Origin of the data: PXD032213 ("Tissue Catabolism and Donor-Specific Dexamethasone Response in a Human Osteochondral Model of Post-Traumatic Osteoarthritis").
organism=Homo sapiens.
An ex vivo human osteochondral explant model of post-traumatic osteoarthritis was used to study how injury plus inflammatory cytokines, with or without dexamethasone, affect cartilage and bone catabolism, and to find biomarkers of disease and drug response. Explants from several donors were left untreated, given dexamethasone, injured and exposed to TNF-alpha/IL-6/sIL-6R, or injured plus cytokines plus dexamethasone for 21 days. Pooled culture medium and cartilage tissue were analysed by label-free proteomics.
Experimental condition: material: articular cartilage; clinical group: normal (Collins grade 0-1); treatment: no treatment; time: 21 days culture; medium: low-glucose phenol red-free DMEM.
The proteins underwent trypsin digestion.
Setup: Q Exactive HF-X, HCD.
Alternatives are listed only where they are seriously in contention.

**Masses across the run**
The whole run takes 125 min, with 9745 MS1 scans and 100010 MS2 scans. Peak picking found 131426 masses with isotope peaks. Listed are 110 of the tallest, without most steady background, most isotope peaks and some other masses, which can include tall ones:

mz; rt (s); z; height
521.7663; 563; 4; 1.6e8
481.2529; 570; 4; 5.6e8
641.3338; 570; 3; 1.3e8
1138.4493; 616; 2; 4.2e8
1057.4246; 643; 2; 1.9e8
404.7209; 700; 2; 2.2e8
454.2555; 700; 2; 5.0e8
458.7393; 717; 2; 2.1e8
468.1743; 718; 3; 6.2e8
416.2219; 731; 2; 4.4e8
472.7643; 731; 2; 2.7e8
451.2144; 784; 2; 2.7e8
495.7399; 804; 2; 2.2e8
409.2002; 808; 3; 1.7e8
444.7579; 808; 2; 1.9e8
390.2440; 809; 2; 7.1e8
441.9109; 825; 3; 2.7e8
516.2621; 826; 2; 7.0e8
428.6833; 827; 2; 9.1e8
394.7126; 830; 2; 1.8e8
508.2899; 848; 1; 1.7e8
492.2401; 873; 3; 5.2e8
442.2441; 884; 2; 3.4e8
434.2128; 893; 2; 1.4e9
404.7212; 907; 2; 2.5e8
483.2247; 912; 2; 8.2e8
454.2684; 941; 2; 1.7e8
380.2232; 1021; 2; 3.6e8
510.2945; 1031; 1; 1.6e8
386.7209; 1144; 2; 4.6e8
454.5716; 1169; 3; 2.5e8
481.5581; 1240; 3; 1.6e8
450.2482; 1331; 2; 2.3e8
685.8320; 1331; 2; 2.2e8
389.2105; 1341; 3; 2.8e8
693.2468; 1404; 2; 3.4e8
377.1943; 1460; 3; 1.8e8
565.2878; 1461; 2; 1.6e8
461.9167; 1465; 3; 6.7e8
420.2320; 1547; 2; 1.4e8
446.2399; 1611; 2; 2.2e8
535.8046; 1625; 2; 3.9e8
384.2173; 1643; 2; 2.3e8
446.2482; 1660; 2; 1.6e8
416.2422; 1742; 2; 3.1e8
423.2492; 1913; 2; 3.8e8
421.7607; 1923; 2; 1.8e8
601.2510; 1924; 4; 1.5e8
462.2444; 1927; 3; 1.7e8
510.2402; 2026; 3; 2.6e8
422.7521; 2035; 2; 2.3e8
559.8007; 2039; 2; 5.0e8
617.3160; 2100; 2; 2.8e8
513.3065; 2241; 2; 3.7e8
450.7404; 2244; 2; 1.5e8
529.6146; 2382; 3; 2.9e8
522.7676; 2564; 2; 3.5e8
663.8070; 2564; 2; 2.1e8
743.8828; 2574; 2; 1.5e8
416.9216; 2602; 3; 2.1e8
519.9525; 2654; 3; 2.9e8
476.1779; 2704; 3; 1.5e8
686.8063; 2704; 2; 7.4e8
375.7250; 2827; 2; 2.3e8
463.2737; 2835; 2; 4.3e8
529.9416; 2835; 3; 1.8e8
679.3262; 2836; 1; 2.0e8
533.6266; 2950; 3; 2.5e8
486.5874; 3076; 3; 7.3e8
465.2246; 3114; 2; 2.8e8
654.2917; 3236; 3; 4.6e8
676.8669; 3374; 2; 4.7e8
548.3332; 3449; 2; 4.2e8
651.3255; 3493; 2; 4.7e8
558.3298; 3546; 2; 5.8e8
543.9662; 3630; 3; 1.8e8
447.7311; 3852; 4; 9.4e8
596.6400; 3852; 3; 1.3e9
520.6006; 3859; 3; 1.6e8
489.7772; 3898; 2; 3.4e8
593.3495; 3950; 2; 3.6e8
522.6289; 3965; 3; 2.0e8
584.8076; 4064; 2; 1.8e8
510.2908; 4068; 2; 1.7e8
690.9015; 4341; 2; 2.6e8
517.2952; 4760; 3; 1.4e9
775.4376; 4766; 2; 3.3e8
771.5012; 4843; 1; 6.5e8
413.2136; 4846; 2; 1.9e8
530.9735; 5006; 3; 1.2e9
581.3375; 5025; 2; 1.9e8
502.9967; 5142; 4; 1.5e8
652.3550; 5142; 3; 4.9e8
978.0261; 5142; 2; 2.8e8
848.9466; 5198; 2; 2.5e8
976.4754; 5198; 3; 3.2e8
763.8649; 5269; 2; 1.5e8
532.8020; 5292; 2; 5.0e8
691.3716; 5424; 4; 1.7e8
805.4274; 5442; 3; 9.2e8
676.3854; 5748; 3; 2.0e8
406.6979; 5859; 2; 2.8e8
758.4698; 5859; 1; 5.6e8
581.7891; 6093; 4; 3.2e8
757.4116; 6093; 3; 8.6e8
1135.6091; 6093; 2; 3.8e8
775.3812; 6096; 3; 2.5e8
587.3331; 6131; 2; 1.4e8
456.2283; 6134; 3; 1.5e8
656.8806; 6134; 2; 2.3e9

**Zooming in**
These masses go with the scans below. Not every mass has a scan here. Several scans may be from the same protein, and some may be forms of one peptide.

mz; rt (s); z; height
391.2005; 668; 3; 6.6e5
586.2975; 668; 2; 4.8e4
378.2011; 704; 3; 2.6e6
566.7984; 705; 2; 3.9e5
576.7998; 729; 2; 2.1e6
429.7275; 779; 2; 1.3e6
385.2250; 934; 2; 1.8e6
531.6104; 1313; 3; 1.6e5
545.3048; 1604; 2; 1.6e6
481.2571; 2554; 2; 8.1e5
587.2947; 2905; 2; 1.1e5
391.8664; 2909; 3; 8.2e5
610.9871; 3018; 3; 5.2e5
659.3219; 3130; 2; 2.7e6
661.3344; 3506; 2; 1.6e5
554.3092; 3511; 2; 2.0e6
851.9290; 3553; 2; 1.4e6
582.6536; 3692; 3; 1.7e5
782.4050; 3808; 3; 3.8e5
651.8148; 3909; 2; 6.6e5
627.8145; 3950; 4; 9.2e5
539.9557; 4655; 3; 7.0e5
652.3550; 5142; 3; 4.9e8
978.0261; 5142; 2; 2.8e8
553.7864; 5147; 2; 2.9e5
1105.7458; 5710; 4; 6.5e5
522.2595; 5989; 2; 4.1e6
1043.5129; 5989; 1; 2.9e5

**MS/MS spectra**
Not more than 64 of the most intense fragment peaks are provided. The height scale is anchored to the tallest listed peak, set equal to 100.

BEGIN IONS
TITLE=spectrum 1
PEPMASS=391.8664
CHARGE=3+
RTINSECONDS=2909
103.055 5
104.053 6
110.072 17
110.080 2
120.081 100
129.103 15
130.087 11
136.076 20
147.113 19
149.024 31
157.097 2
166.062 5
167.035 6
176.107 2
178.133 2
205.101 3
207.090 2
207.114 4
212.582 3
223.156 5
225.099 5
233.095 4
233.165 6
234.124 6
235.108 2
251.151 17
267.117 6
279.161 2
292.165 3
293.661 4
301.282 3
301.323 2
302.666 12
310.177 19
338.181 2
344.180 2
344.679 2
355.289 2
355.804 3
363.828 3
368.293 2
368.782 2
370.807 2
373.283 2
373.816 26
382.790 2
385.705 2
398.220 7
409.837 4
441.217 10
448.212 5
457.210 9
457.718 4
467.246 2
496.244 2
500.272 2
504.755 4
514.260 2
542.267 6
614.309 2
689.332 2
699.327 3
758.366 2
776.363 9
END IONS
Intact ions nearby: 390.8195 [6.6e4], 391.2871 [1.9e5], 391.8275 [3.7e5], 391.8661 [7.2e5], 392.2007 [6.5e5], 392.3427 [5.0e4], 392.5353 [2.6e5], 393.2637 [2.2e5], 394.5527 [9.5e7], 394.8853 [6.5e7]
Possible identities: {"FLHSFTMYK": "99%"}
Protein: Tumor necrosis factor receptor superfamily member 11B (TNFRSF11B, O00300)
Identified fragments: y1 147.113 | y2 310.177 | y3 441.217 | y4 542.267 | y5 689.332 | y6 776.363 | y7^2+ 457.210 | b3 398.220 | y1-H2O 129.103 | y1-NH3 130.087 | y2-H2O 292.165 | y6-H2O 758.366 | y7-H2O^2+ 448.212 | y8-H2O^2+ 504.755 | b4-H2O 467.246 | b4-H2O^2+ 234.124 | b5-H2O 614.309 | a2 233.165 | int TM-CO 205.101 | int HS-H2O 207.090 | int SF-CO 207.114 | int LH-CO 223.156 | int HS 225.099 | int TM 233.095 | int SF 235.108 | int LH 251.151 | int LHS 338.181 | imm M 104.053 | imm H 110.072 | imm F 120.081 | imm Y 136.076

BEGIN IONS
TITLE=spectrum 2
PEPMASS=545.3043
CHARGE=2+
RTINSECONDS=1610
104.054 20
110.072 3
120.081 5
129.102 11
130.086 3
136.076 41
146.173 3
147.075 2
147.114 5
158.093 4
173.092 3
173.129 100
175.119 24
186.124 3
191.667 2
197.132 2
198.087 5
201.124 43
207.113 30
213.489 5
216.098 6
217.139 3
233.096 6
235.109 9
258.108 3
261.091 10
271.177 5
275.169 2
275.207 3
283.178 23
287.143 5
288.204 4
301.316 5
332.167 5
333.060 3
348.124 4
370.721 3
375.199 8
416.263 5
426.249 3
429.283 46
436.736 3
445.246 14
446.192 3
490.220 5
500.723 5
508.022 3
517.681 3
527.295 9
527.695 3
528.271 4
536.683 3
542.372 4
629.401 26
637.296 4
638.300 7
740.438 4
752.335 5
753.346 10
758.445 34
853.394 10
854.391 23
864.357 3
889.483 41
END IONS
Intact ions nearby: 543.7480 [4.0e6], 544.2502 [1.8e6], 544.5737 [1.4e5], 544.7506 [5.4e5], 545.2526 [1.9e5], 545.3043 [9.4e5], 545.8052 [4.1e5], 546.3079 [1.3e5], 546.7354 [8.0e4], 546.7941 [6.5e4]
Possible identities: {"SLMESLPGKK": "99%"}
Protein: Tumor necrosis factor receptor superfamily member 11B (TNFRSF11B, O00300)
Identified fragments: y1 147.114 | y2 275.207 | y4 429.283 | y5 542.372 | y6 629.401 | y7 758.445 | y8 889.483 | y8^2+ 445.246 | b2 201.124 | b3 332.167 | y1-H2O 129.102 | y1-NH3 130.086 | y7-H2O 740.438 | y7-H2O^2+ 370.721 | y8-NH3^2+ 436.736 | a2 173.129 | int GK 186.124 | int ME-CO 233.096 | int ME 261.091 | int PGK 283.178 | int MES 348.124 | imm M 104.054

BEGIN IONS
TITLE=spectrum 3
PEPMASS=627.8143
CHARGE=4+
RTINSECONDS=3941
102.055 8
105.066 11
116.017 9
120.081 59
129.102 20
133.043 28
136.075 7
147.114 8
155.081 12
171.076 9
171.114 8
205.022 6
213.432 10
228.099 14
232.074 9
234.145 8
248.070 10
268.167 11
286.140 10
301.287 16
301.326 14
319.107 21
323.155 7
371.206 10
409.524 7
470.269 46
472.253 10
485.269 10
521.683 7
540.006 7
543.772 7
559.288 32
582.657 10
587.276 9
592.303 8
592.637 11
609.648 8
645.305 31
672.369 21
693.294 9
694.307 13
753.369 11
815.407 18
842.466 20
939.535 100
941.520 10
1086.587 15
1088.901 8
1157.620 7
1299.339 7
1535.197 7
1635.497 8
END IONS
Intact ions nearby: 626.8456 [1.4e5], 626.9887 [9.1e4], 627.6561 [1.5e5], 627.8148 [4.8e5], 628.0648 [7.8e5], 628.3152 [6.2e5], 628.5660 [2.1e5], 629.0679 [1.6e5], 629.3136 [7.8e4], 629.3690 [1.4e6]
Possible identities: {"KQDLC[Carbamidomethyl]LGSTTSC[Carbamidomethyl]AFPGLISTHSK": "99%"}
Protein: HHIP-like protein 2 (HHIPL2, Q6UWX4)
Identified fragments: y1 147.114 | y2 234.145 | y3 371.206 | y4 472.253 | y5 559.288 | y6 672.369 | y8 842.466 | y9 939.535 | y9^2+ 470.269 | y10 1086.587 | y11 1157.620 | y14^2+ 753.369 | b4 485.269 | b5 645.305 | b5^2+ 323.155 | b7 815.407 | y1-H2O 129.102 | b10-H2O^2+ 543.772 | b11-H2O^2+ 587.276 | int PG 155.081 | int LG 171.114 | int C[Carbamidomethyl]A 232.074 | int SC[Carbamidomethyl] 248.070 | int PGL 268.167 | int SC[Carbamidomethyl]A 319.107 | imm F 120.081 | imm C(cam) 133.043

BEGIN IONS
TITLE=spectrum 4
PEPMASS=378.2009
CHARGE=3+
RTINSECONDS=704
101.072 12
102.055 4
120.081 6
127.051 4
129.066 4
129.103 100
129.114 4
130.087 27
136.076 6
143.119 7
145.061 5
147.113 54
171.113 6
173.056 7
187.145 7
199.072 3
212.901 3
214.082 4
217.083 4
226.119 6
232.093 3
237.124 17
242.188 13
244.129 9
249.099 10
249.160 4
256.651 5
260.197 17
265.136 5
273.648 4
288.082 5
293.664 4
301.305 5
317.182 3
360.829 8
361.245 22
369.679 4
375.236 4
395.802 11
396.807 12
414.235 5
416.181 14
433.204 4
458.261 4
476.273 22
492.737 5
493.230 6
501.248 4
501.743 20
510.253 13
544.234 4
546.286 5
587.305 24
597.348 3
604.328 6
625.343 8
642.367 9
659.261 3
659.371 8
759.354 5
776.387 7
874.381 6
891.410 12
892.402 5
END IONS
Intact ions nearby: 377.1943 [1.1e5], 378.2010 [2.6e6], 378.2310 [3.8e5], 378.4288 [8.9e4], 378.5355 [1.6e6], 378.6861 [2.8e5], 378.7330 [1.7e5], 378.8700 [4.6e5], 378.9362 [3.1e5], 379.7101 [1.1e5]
Possible identities: {"IKN[Deamidated]GDQDTLK": "95%"}
Protein: Tumor necrosis factor receptor superfamily member 11B (TNFRSF11B, O00300)
Identified fragments: y1 147.113 | y2 260.197 | y3 361.245 | y4 476.273 | y5 604.328 | y7 776.387 | y8 891.410 | y9^2+ 510.253 | b2 242.188 | b4 414.235 | b5^2+ 265.136 | y1-H2O 129.103 | y1-NH3 130.087 | y4-H2O 458.261 | y5-NH3 587.305 | y5-H2O^2+ 293.664 | y7-NH3 759.354 | y8-NH3 874.381 | y9-H2O^2+ 501.248 | y9-NH3^2+ 501.743 | int N[Deamidated]G-CO 145.061 | int N[Deamidated]G 173.056 | int DT-H2O 199.072 | int DT 217.083 | int KN[Deamidated] 244.129 | int N[Deamidated]GD 288.082 | int KN[Deamidated]GD 416.181 | imm Q 101.072

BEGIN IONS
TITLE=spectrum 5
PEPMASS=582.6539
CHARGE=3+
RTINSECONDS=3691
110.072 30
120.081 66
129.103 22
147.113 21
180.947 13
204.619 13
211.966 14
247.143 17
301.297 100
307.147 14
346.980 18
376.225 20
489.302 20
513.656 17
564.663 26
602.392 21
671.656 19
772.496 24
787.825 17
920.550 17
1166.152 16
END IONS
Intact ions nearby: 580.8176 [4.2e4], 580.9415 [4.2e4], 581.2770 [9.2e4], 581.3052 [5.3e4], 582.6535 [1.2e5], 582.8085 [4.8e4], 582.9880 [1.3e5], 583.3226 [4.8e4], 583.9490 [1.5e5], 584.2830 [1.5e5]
Possible identities: {"KHTNC[Carbamidomethyl]SVFGLLLTQK": "90%"}
Protein: Tumor necrosis factor receptor superfamily member 11B (TNFRSF11B, O00300)
Identified fragments: y1 147.113 | y3 376.225 | y4 489.302 | y5 602.392 | y7 772.496 | y1-H2O 129.103 | imm H 110.072 | imm F 120.081

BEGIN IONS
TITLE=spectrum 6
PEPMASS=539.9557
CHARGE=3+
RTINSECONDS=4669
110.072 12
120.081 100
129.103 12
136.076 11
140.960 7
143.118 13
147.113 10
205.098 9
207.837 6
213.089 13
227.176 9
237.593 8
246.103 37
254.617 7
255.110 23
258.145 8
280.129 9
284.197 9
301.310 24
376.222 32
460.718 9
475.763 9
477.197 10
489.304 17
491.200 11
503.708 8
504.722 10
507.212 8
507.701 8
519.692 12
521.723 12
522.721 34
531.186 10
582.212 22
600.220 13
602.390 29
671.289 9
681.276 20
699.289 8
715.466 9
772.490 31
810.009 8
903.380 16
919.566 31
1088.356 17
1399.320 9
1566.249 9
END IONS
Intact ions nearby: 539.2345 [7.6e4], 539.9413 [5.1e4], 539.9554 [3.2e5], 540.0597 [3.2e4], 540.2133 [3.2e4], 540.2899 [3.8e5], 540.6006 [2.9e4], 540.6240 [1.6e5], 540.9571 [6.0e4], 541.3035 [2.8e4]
Compared with scan 5, this peptide measures about 128.09 Da lighter. Recurring here: that scan's y1, y3, y4, y5 and y7.
Possible identities: {"HTNC[Carbamidomethyl]SVFGLLLTQK": "99%"}
Protein: Tumor necrosis factor receptor superfamily member 11B (TNFRSF11B, O00300)
Identified fragments: y1 147.113 | y3 376.222 | y4 489.304 | y5 602.390 | y6 715.466 | y7 772.490 | y8 919.566 | b5 600.220 | b6 699.289 | b8 903.380 | y1-H2O 129.103 | y2-NH3 258.145 | b5-H2O 582.212 | b6-H2O 681.276 | int FG 205.098 | int LL 227.176 | int GLL 284.197 | imm H 110.072 | imm F 120.081

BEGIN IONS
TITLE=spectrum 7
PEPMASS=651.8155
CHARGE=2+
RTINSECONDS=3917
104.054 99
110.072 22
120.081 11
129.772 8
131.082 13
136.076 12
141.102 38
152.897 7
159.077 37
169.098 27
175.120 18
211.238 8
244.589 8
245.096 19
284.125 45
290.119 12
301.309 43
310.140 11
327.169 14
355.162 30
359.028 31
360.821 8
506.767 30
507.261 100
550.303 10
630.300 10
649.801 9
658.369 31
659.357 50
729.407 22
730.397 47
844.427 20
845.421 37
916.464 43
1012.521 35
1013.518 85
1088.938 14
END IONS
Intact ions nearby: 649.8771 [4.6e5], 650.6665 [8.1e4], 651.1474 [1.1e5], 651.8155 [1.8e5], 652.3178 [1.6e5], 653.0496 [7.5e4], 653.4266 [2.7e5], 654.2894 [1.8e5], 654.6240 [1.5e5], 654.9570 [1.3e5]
Possible identities: no confident match

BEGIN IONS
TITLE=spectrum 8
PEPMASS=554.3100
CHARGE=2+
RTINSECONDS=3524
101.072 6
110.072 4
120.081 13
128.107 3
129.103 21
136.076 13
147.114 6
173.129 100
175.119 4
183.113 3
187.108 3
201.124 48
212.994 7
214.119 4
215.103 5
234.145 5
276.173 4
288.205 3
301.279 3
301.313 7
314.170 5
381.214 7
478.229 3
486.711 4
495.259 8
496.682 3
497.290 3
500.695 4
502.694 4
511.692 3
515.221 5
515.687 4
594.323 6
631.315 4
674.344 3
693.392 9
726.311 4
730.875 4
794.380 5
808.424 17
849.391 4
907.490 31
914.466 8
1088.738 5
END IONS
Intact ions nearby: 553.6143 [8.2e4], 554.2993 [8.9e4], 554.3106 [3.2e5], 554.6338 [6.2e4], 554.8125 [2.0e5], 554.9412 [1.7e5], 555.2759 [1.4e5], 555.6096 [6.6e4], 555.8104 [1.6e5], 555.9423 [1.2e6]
Possible identities: {"TVVDVVNFSK": "99%"}
Protein: Fibromodulin (FMOD, Q06828)
Identified fragments: y1 147.114 | y2 234.145 | y3 381.214 | y4 495.259 | y5 594.323 | y6 693.392 | y7 808.424 | y8 907.490 | b2 201.124 | y1-H2O 129.103 | y4-NH3 478.229 | b2-H2O 183.113 | a2 173.129 | int VD-CO 187.108 | int VN 214.119 | int VD 215.103 | int VVD 314.170 | imm F 120.081

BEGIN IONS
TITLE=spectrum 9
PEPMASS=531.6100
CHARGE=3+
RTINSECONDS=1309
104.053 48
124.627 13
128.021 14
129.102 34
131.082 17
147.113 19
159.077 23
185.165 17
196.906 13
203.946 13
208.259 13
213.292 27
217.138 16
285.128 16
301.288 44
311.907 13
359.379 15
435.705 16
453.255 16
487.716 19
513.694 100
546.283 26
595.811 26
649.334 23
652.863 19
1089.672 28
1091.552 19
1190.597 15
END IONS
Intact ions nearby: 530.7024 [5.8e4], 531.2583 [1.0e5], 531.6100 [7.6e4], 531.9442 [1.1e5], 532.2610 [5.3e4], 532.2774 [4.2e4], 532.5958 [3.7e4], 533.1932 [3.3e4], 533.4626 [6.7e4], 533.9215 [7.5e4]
Possible identities: {"TGMIVGQEKPYQNK": "90%"}
Protein: Leukocyte cell-derived chemotaxin-2 (LECT2, O14960)
Identified fragments: y1 147.113 | y2^2+ 131.082 | y5 649.334 | y9 1091.552 | y9^2+ 546.283 | y10 1190.597 | y10^2+ 595.811 | b2 159.077 | y1-H2O 129.102 | imm M 104.053

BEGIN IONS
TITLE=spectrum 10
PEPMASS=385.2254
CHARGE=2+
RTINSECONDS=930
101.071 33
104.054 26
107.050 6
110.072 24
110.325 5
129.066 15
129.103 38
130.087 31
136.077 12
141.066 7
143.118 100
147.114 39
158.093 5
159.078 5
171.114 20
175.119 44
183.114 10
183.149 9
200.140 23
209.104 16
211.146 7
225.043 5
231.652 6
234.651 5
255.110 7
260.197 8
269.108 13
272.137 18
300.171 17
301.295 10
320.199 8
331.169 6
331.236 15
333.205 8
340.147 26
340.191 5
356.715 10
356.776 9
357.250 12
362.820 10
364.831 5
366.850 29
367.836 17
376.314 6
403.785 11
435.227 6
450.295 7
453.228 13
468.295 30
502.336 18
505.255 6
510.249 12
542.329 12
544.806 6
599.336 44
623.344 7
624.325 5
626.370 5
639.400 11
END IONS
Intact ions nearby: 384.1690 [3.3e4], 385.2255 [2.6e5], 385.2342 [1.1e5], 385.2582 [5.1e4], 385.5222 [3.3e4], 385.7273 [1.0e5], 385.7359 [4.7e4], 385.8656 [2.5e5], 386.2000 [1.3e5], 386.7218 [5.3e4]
Possible identities: {"GLMHALK": "98%"}
Protein: Tumor necrosis factor receptor superfamily member 11B (TNFRSF11B, O00300)
Identified fragments: y1 147.114 | y2 260.197 | y3 331.236 | y4 468.295 | y4^2+ 234.651 | y5 599.336 | y5^2+ 300.171 | y6^2+ 356.715 | b2 171.114 | b5 510.249 | y1-H2O 129.103 | y1-NH3 130.087 | a2 143.118 | int HA 209.104 | int MH 269.108 | int MHA 340.147 | int LMHA 453.228 | imm M 104.054 | imm H 110.072

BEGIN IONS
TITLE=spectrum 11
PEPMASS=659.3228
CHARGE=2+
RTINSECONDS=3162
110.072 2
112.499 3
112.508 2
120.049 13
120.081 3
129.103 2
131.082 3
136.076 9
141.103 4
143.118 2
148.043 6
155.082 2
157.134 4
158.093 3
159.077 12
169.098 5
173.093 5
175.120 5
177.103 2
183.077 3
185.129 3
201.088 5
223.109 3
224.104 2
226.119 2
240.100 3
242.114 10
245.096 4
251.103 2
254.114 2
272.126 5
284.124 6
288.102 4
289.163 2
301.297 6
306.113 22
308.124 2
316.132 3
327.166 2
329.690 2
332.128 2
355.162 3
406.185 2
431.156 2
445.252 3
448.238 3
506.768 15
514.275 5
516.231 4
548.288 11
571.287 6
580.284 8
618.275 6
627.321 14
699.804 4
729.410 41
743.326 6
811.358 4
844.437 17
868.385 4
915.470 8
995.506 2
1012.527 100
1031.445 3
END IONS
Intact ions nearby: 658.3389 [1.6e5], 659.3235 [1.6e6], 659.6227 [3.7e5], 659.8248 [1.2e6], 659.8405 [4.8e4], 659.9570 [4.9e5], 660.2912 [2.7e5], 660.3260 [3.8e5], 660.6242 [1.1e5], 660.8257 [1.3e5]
Possible identities: {"SAM[Oxidation]PADAPLC[Carbamidomethyl]LR": "99%"}
Protein: Fibromodulin (FMOD, Q06828)
Identified fragments: y1 175.120 | y3 448.238 | y6 729.410 | y7 844.437 | y8 915.470 | y9 1012.527 | y9^2+ 506.768 | y10^2+ 580.284 | b2 159.077 | b3 306.113 | y1-NH3 158.093 | y9-NH3 995.506 | y10-CH4SO^2+ 548.288 | b3-CH4SO 242.114 | b3-H2O 288.102 | a2 131.082 | precursor-CH4SO^2+ 627.321 | int PA-CO 141.103 | int PA 169.098 | int M[Oxidation]P 245.096 | int PAD 284.124 | int AM[Oxidation]P 316.132 | int PADA 355.162

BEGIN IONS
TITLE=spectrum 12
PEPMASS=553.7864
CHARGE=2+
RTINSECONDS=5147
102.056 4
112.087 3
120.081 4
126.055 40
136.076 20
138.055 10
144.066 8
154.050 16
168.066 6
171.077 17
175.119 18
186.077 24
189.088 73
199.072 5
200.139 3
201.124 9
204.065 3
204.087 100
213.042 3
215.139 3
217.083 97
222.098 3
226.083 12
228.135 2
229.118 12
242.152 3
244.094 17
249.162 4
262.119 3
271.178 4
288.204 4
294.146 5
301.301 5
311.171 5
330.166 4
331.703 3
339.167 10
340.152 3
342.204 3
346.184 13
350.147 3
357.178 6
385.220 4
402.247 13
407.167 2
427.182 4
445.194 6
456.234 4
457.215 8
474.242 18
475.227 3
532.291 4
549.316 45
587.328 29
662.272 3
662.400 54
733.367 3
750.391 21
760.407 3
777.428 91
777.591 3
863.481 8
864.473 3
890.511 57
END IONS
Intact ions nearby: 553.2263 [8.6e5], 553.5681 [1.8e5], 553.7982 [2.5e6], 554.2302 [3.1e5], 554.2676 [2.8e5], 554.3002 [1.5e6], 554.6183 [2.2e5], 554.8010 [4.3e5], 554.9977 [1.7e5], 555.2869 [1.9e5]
Possible identities: {"ENLYLQGNR": "99%"}
Protein: Fibromodulin (FMOD, Q06828)
Identified fragments: y1 175.119 | y3 346.184 | y4 474.242 | y5 587.328 | y6 750.391 | y7 863.481 | b2 244.094 | b3 357.178 | y4-H2O 456.234 | y4-NH3 457.215 | y6-NH3 733.367 | b2-H2O 226.083 | b3-H2O 339.167 | b3-NH3 340.152 | a1 102.056 | imm R-NH3 112.087 | imm Y 136.076

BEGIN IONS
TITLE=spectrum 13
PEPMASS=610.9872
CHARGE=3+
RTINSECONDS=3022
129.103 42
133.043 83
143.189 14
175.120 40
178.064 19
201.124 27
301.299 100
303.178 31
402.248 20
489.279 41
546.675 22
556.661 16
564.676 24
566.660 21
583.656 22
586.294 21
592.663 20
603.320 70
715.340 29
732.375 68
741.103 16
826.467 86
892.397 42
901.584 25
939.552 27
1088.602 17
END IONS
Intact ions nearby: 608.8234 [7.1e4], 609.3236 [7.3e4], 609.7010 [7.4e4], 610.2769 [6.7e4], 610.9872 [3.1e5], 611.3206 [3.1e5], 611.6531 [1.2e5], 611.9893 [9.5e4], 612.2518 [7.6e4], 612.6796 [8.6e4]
Possible identities: {"KIIQDIDLC[Carbamidomethyl]ENSVQR": "99%"}
Protein: Tumor necrosis factor receptor superfamily member 11B (TNFRSF11B, O00300)
Identified fragments: y1 175.120 | y2 303.178 | y3 402.248 | y4 489.279 | y5 603.320 | y6 732.375 | y7 892.397 | b7 826.467 | b8 939.552 | y5-NH3 586.294 | imm C(cam) 133.043

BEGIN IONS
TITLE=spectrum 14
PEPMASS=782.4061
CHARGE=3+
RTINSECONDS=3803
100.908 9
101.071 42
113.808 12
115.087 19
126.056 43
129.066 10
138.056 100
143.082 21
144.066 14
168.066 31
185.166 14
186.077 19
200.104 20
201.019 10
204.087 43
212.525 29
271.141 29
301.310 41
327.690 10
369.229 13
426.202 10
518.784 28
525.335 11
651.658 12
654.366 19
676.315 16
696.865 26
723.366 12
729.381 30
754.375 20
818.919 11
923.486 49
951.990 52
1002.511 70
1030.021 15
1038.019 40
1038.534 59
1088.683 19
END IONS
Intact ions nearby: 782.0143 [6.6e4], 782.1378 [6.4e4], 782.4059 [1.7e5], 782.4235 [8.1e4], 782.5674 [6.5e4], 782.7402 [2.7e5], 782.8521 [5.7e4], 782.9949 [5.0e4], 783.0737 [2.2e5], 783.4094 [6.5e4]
Possible identities: {"AAQATGPLQDNELPGLDERPPR": "99%"}
Protein: Growth/differentiation factor 10 (GDF10, P55107)
Identified fragments: y3 369.229 | y4 525.335 | y5 654.366 | y5^2+ 327.690 | y9^2+ 518.784 | y12^2+ 696.865 | y13^2+ 754.375 | y16^2+ 923.486 | y17^2+ 951.990 | y18^2+ 1002.511 | y19^2+ 1038.019 | b2 143.082 | b3 271.141 | b5-NH3 426.202 | a2 115.087 | int AQ 200.104 | imm Q 101.071

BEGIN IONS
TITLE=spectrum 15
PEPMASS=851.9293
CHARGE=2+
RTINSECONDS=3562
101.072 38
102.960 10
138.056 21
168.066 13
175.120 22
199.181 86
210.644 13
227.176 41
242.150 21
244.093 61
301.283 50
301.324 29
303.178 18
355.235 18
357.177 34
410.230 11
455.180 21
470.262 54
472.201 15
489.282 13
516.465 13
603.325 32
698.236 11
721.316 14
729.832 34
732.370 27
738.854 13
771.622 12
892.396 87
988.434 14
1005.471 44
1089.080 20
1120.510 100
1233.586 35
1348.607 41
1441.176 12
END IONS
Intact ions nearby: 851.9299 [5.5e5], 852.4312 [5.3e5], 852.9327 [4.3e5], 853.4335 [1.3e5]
Against scan 13, the neutral mass is about 128.10 Da lighter. The peaks in common include scan 13's y1, y2, y4, y5, y6 and y7.
Possible identities: {"IIQDIDLC[Carbamidomethyl]ENSVQR": "99%"}
Protein: Tumor necrosis factor receptor superfamily member 11B (TNFRSF11B, O00300)
Identified fragments: y1 175.120 | y2 303.178 | y4 489.282 | y5 603.325 | y6 732.370 | y7 892.396 | y8 1005.471 | y9 1120.510 | y10 1233.586 | y11 1348.607 | y12^2+ 738.854 | b2 227.176 | b3 355.235 | b4 470.262 | y12-H2O^2+ 729.832 | a2 199.181 | int IQ 242.150 | int QD 244.093 | int IQD 357.177 | imm Q 101.072

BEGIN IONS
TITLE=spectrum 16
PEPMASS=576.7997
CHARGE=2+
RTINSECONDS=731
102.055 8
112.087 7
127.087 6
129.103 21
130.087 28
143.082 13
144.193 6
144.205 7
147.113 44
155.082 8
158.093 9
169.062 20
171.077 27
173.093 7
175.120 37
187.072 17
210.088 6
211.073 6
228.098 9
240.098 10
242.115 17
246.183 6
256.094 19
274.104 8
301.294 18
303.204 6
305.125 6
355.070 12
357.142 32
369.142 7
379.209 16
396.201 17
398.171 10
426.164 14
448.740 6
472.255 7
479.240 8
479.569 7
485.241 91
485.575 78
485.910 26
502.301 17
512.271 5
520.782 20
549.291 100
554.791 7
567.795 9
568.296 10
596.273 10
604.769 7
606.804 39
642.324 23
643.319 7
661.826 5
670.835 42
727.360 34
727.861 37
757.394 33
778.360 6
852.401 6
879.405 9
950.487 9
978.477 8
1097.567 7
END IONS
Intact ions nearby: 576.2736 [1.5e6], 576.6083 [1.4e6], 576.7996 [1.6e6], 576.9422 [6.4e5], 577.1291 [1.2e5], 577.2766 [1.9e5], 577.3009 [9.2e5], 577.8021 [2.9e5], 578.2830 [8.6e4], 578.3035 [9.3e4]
Possible identities: {"[Gln->pyro-Glu]-QGARPGGGNTVR": "99%"}
Protein: Growth/differentiation factor 10 (GDF10, P55107)
Identified fragments: y1 175.120 | y8 757.394 | y8^2+ 379.209 | b2 169.062 | b3 240.098 | b4 396.201 | b9 778.360 | b10 879.405 | b11 978.477 | y1-NH3 158.093 | y4-NH3 472.255 | y7-H2O 642.324 | y7-NH3 643.319 | y9-NH3^2+ 448.740 | y11-H2O^2+ 512.271 | a11 950.487 | precursor-H2O^2+ 567.795 | imm R-NH3 112.087 | precursor-H2O^2+ iso1 568.296

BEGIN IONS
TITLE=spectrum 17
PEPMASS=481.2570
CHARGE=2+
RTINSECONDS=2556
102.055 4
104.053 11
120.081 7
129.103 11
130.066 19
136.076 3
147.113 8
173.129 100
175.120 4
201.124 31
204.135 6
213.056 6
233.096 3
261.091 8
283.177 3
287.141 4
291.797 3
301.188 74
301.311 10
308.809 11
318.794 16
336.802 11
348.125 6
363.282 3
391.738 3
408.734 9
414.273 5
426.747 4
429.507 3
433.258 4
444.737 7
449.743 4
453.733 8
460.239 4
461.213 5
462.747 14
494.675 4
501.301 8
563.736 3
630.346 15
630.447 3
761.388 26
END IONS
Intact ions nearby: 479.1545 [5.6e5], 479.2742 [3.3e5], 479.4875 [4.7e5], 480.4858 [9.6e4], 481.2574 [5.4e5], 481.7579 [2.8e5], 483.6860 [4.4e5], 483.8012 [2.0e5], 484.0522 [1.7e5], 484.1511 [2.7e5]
Against scan 2, this peptide measures about 128.09 Da lighter. The peaks in common include that scan's b2 and y1. Moved by the same mass: scan 2's y4 to 301.188 (y3 here), y5 to 414.273 (y4 here), y6 to 501.301 (y5 here), y7 to 630.346 (y6 here), y8 to 761.388 (y7 here).
Possible identities: {"SLMESLPGK": "99%"}
Protein: Tumor necrosis factor receptor superfamily member 11B (TNFRSF11B, O00300)
Identified fragments: y1 147.113 | y2 204.135 | y3 301.188 | y4 414.273 | y5 501.301 | y6 630.346 | y7 761.388 | b2 201.124 | b4 461.213 | y1-H2O 129.103 | y3-H2O 283.177 | a2 173.129 | int ME-CO 233.096 | int ME 261.091 | int MES 348.125 | imm E 102.055 | imm M 104.053

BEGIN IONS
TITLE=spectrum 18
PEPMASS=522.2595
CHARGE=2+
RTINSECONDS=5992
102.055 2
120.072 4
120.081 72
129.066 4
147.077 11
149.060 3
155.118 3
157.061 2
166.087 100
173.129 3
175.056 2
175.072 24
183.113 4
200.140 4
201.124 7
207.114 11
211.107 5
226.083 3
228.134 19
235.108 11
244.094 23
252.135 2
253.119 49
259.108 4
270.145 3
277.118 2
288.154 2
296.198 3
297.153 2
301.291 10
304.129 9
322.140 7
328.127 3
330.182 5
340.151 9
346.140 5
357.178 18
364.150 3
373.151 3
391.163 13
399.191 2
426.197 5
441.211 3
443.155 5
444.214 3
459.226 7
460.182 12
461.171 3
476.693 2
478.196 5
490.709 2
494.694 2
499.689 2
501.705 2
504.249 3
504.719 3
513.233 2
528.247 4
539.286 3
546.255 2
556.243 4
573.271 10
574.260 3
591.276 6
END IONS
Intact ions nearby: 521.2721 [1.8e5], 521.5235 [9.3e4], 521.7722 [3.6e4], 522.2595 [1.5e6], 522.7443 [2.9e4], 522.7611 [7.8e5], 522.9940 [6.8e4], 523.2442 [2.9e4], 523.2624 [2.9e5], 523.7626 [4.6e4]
Possible identities: {"INEFSISSF": "99%"}
Protein: Fibromodulin (FMOD, Q06828)
Identified fragments: y1 166.087 | y2 253.119 | y3 340.151 | b2 228.134 | b3 357.178 | b4 504.249 | b5 591.276 | y2-H2O 235.108 | y3-H2O 322.140 | b2-NH3 211.107 | b5-H2O 573.271 | a2 200.140 | int SS-CO 147.077 | int SS-H2O 157.061 | int SI-CO 173.129 | int SS 175.072 | int SI-H2O 183.113 | int SI 201.124 | int NE-H2O 226.083 | int NE 244.094 | int EF-H2O 259.108 | int SIS-H2O 270.145 | int EF 277.118 | int SIS 288.154 | int EFS-H2O 346.140 | int EFS 364.150 | int NEF-H2O 373.151 | int NEF 391.163 | int NEFS 478.196 | imm E 102.055 | imm F 120.081

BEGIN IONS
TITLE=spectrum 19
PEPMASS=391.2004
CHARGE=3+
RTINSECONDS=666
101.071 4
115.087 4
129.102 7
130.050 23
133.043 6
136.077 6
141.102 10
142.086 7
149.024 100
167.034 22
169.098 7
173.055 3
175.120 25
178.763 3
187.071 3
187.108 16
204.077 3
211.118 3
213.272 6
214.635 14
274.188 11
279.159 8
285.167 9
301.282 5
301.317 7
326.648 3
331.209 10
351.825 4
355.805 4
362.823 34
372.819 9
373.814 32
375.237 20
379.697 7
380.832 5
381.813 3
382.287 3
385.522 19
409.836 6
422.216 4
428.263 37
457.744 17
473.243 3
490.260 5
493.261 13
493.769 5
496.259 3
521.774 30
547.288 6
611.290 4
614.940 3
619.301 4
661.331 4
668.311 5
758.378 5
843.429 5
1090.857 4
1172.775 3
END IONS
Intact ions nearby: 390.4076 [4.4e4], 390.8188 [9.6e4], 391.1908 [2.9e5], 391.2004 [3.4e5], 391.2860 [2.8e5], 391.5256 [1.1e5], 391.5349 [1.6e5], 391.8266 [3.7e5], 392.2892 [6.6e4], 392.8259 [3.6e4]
Possible identities: {"Q[Deamidated]GARPGGGN[Deamidated]TVR": "99%"}
Protein: Growth/differentiation factor 10 (GDF10, P55107)
Identified fragments: y1 175.120 | y2 274.188 | y3 375.237 | y4 490.260 | y5 547.288 | y7 661.331 | y8 758.378 | y8^2+ 379.697 | y9^2+ 457.744 | y10^2+ 493.261 | y11^2+ 521.774 | b2 187.071 | y4-NH3 473.243 | precursor-NH3^3+ 385.522 | int GAR 285.167

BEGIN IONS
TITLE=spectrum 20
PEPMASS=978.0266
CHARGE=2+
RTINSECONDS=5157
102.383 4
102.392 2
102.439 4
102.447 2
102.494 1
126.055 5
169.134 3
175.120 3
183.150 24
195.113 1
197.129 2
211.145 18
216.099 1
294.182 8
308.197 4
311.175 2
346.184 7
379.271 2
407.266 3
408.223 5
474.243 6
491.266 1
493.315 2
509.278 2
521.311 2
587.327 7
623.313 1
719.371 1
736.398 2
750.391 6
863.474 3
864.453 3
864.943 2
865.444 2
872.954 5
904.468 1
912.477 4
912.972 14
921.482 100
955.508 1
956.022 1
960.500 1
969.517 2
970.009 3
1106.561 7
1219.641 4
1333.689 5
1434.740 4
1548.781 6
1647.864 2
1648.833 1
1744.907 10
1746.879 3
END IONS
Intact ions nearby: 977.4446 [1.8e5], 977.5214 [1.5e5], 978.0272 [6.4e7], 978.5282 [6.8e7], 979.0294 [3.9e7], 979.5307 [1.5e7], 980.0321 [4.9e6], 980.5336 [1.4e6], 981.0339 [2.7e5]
Relative to scan 12, this peptide measures about 848.48 Da heavier. The peaks in common include that scan's y1, y3, y4, y5, y6 and y7.
Possible identities: {"IPPVNTNLENLYLQGNR": "99%"}
Protein: Fibromodulin (FMOD, Q06828)
Identified fragments: y1 175.120 | y3 346.184 | y4 474.243 | y5 587.327 | y6 750.391 | y7 863.474 | y9 1106.561 | y10 1219.641 | y11 1333.689 | y12 1434.740 | y13 1548.781 | y15 1744.907 | y15^2+ 872.954 | y16^2+ 921.482 | b2 211.145 | b3 308.197 | b4 407.266 | b5 521.311 | b7 736.398 | y16-H2O^2+ 912.477 | y16-NH3^2+ 912.972 | b7-NH3 719.371 | a2 183.150 | a4 379.271 | a5 493.315 | precursor-NH3^2+ 969.517 | int PV-CO 169.134 | int PP 195.113 | int PV 197.129 | int NT 216.099 | int PPV 294.182 | int PVN 311.175 | int PPVN 408.223 | int PPVNTN 623.313

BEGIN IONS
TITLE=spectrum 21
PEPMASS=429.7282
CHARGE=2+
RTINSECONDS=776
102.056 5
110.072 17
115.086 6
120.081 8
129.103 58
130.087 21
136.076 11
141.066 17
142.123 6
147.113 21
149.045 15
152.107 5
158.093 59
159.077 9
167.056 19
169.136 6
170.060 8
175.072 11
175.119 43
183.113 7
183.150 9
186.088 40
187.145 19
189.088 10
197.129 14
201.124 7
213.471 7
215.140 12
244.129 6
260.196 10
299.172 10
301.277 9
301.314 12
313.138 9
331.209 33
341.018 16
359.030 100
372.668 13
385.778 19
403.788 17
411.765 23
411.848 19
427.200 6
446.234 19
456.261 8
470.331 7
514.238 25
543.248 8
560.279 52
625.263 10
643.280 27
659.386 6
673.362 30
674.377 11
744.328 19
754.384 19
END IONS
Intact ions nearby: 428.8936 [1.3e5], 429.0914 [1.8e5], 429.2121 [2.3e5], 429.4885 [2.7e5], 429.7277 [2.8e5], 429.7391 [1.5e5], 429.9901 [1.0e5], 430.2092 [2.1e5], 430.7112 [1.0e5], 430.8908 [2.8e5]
Possible identities: {"NAINN[Deamidated]GVR": "99%"}
Protein: Leukocyte cell-derived chemotaxin-2 (LECT2, O14960)
Identified fragments: y1 175.119 | y3 331.209 | y4 446.234 | y5 560.279 | y6 673.362 | b2 186.088 | b3 299.172 | y5-NH3 543.248 | a2 158.093

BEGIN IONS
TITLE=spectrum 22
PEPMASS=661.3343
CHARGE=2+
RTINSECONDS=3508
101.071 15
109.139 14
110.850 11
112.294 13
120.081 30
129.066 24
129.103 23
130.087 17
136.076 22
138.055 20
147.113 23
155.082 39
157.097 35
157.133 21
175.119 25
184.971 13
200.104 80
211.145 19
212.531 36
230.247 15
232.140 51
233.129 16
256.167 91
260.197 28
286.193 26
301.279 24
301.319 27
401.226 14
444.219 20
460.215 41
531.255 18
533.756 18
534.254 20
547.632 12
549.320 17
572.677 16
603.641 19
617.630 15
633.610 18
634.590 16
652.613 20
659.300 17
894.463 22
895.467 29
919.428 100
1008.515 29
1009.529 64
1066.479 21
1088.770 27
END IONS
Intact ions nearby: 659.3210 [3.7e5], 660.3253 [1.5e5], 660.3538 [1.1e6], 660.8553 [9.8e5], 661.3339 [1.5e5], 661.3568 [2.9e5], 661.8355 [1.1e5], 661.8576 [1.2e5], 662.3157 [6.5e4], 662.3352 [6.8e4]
Possible identities: {"GVVFPYQSPN[Deamidated]GR": "99%"}
Protein: Hyaluronan and proteoglycan link protein 3 (HAPLN3, Q96S86)
Identified fragments: y1 175.119 | y2 232.140 | y4 444.219 | y5 531.255 | y6 659.300 | y8 919.428 | y8^2+ 460.215 | y9 1066.479 | y9^2+ 533.756 | b2 157.097 | b3 256.167 | a2 129.103 | imm Q 101.071 | imm F 120.081 | imm Y 136.076 | y9^2+ iso1 534.254

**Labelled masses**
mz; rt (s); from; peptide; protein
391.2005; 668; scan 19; Q[Deamidated]GARPGGGN[Deamidated]TVR; GDF10
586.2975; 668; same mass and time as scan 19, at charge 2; Q[Deamidated]GARPGGGN[Deamidated]TVR; GDF10
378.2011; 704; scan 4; IKN[Deamidated]GDQDTLK; TNFRSF11B
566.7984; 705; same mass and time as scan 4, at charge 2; IKN[Deamidated]GDQDTLK; TNFRSF11B
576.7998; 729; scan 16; [Gln->pyro-Glu]-QGARPGGGNTVR; GDF10
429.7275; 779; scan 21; NAINN[Deamidated]GVR; LECT2
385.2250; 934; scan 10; GLMHALK; TNFRSF11B
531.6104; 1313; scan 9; TGMIVGQEKPYQNK; LECT2
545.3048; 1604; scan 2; SLMESLPGKK; TNFRSF11B
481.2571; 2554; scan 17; SLMESLPGK; TNFRSF11B
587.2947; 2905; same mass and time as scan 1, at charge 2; FLHSFTMYK; TNFRSF11B
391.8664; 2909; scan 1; FLHSFTMYK; TNFRSF11B
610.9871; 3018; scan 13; KIIQDIDLC[Carbamidomethyl]ENSVQR; TNFRSF11B
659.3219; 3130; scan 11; SAM[Oxidation]PADAPLC[Carbamidomethyl]LR; FMOD
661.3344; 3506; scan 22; GVVFPYQSPN[Deamidated]GR; HAPLN3
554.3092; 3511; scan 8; TVVDVVNFSK; FMOD
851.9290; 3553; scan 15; IIQDIDLC[Carbamidomethyl]ENSVQR; TNFRSF11B
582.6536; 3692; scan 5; KHTNC[Carbamidomethyl]SVFGLLLTQK; TNFRSF11B
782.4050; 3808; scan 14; AAQATGPLQDNELPGLDERPPR; GDF10
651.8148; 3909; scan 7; not assigned; -
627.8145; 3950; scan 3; KQDLC[Carbamidomethyl]LGSTTSC[Carbamidomethyl]AFPGLISTHSK; HHIPL2
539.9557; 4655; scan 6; HTNC[Carbamidomethyl]SVFGLLLTQK; TNFRSF11B
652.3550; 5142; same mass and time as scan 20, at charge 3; IPPVNTNLENLYLQGNR; FMOD
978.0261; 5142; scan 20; IPPVNTNLENLYLQGNR; FMOD
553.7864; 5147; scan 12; ENLYLQGNR; FMOD
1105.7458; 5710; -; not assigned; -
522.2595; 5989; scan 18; INEFSISSF; FMOD
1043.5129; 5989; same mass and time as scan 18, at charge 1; INEFSISSF; FMOD

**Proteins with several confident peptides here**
- Scans 1, 2, 4, 5, 6, 10, 13, 15 and 17: 9 peptides of Tumor necrosis factor receptor superfamily member 11B (TNFRSF11B, O00300). These scans cover residues 162-176, 269-283, 297-306, 334-350 and 371-379 of its 401 residues.
- Scans 8, 11, 12, 18 and 20: 5 peptides of Fibromodulin (FMOD, Q06828). These scans cover residues 308-333, 335-344 and 358-369 of its 376 residues.
- Scans 9 and 21: 2 peptides of Leukocyte cell-derived chemotaxin-2 (LECT2, O14960). These scans cover residues 71-92 of its 151 residues.
- Scans 14, 16 and 19: 2 peptides of Growth/differentiation factor 10 (GDF10, P55107). These scans cover residues 89-100 and 291-312 of its 478 residues.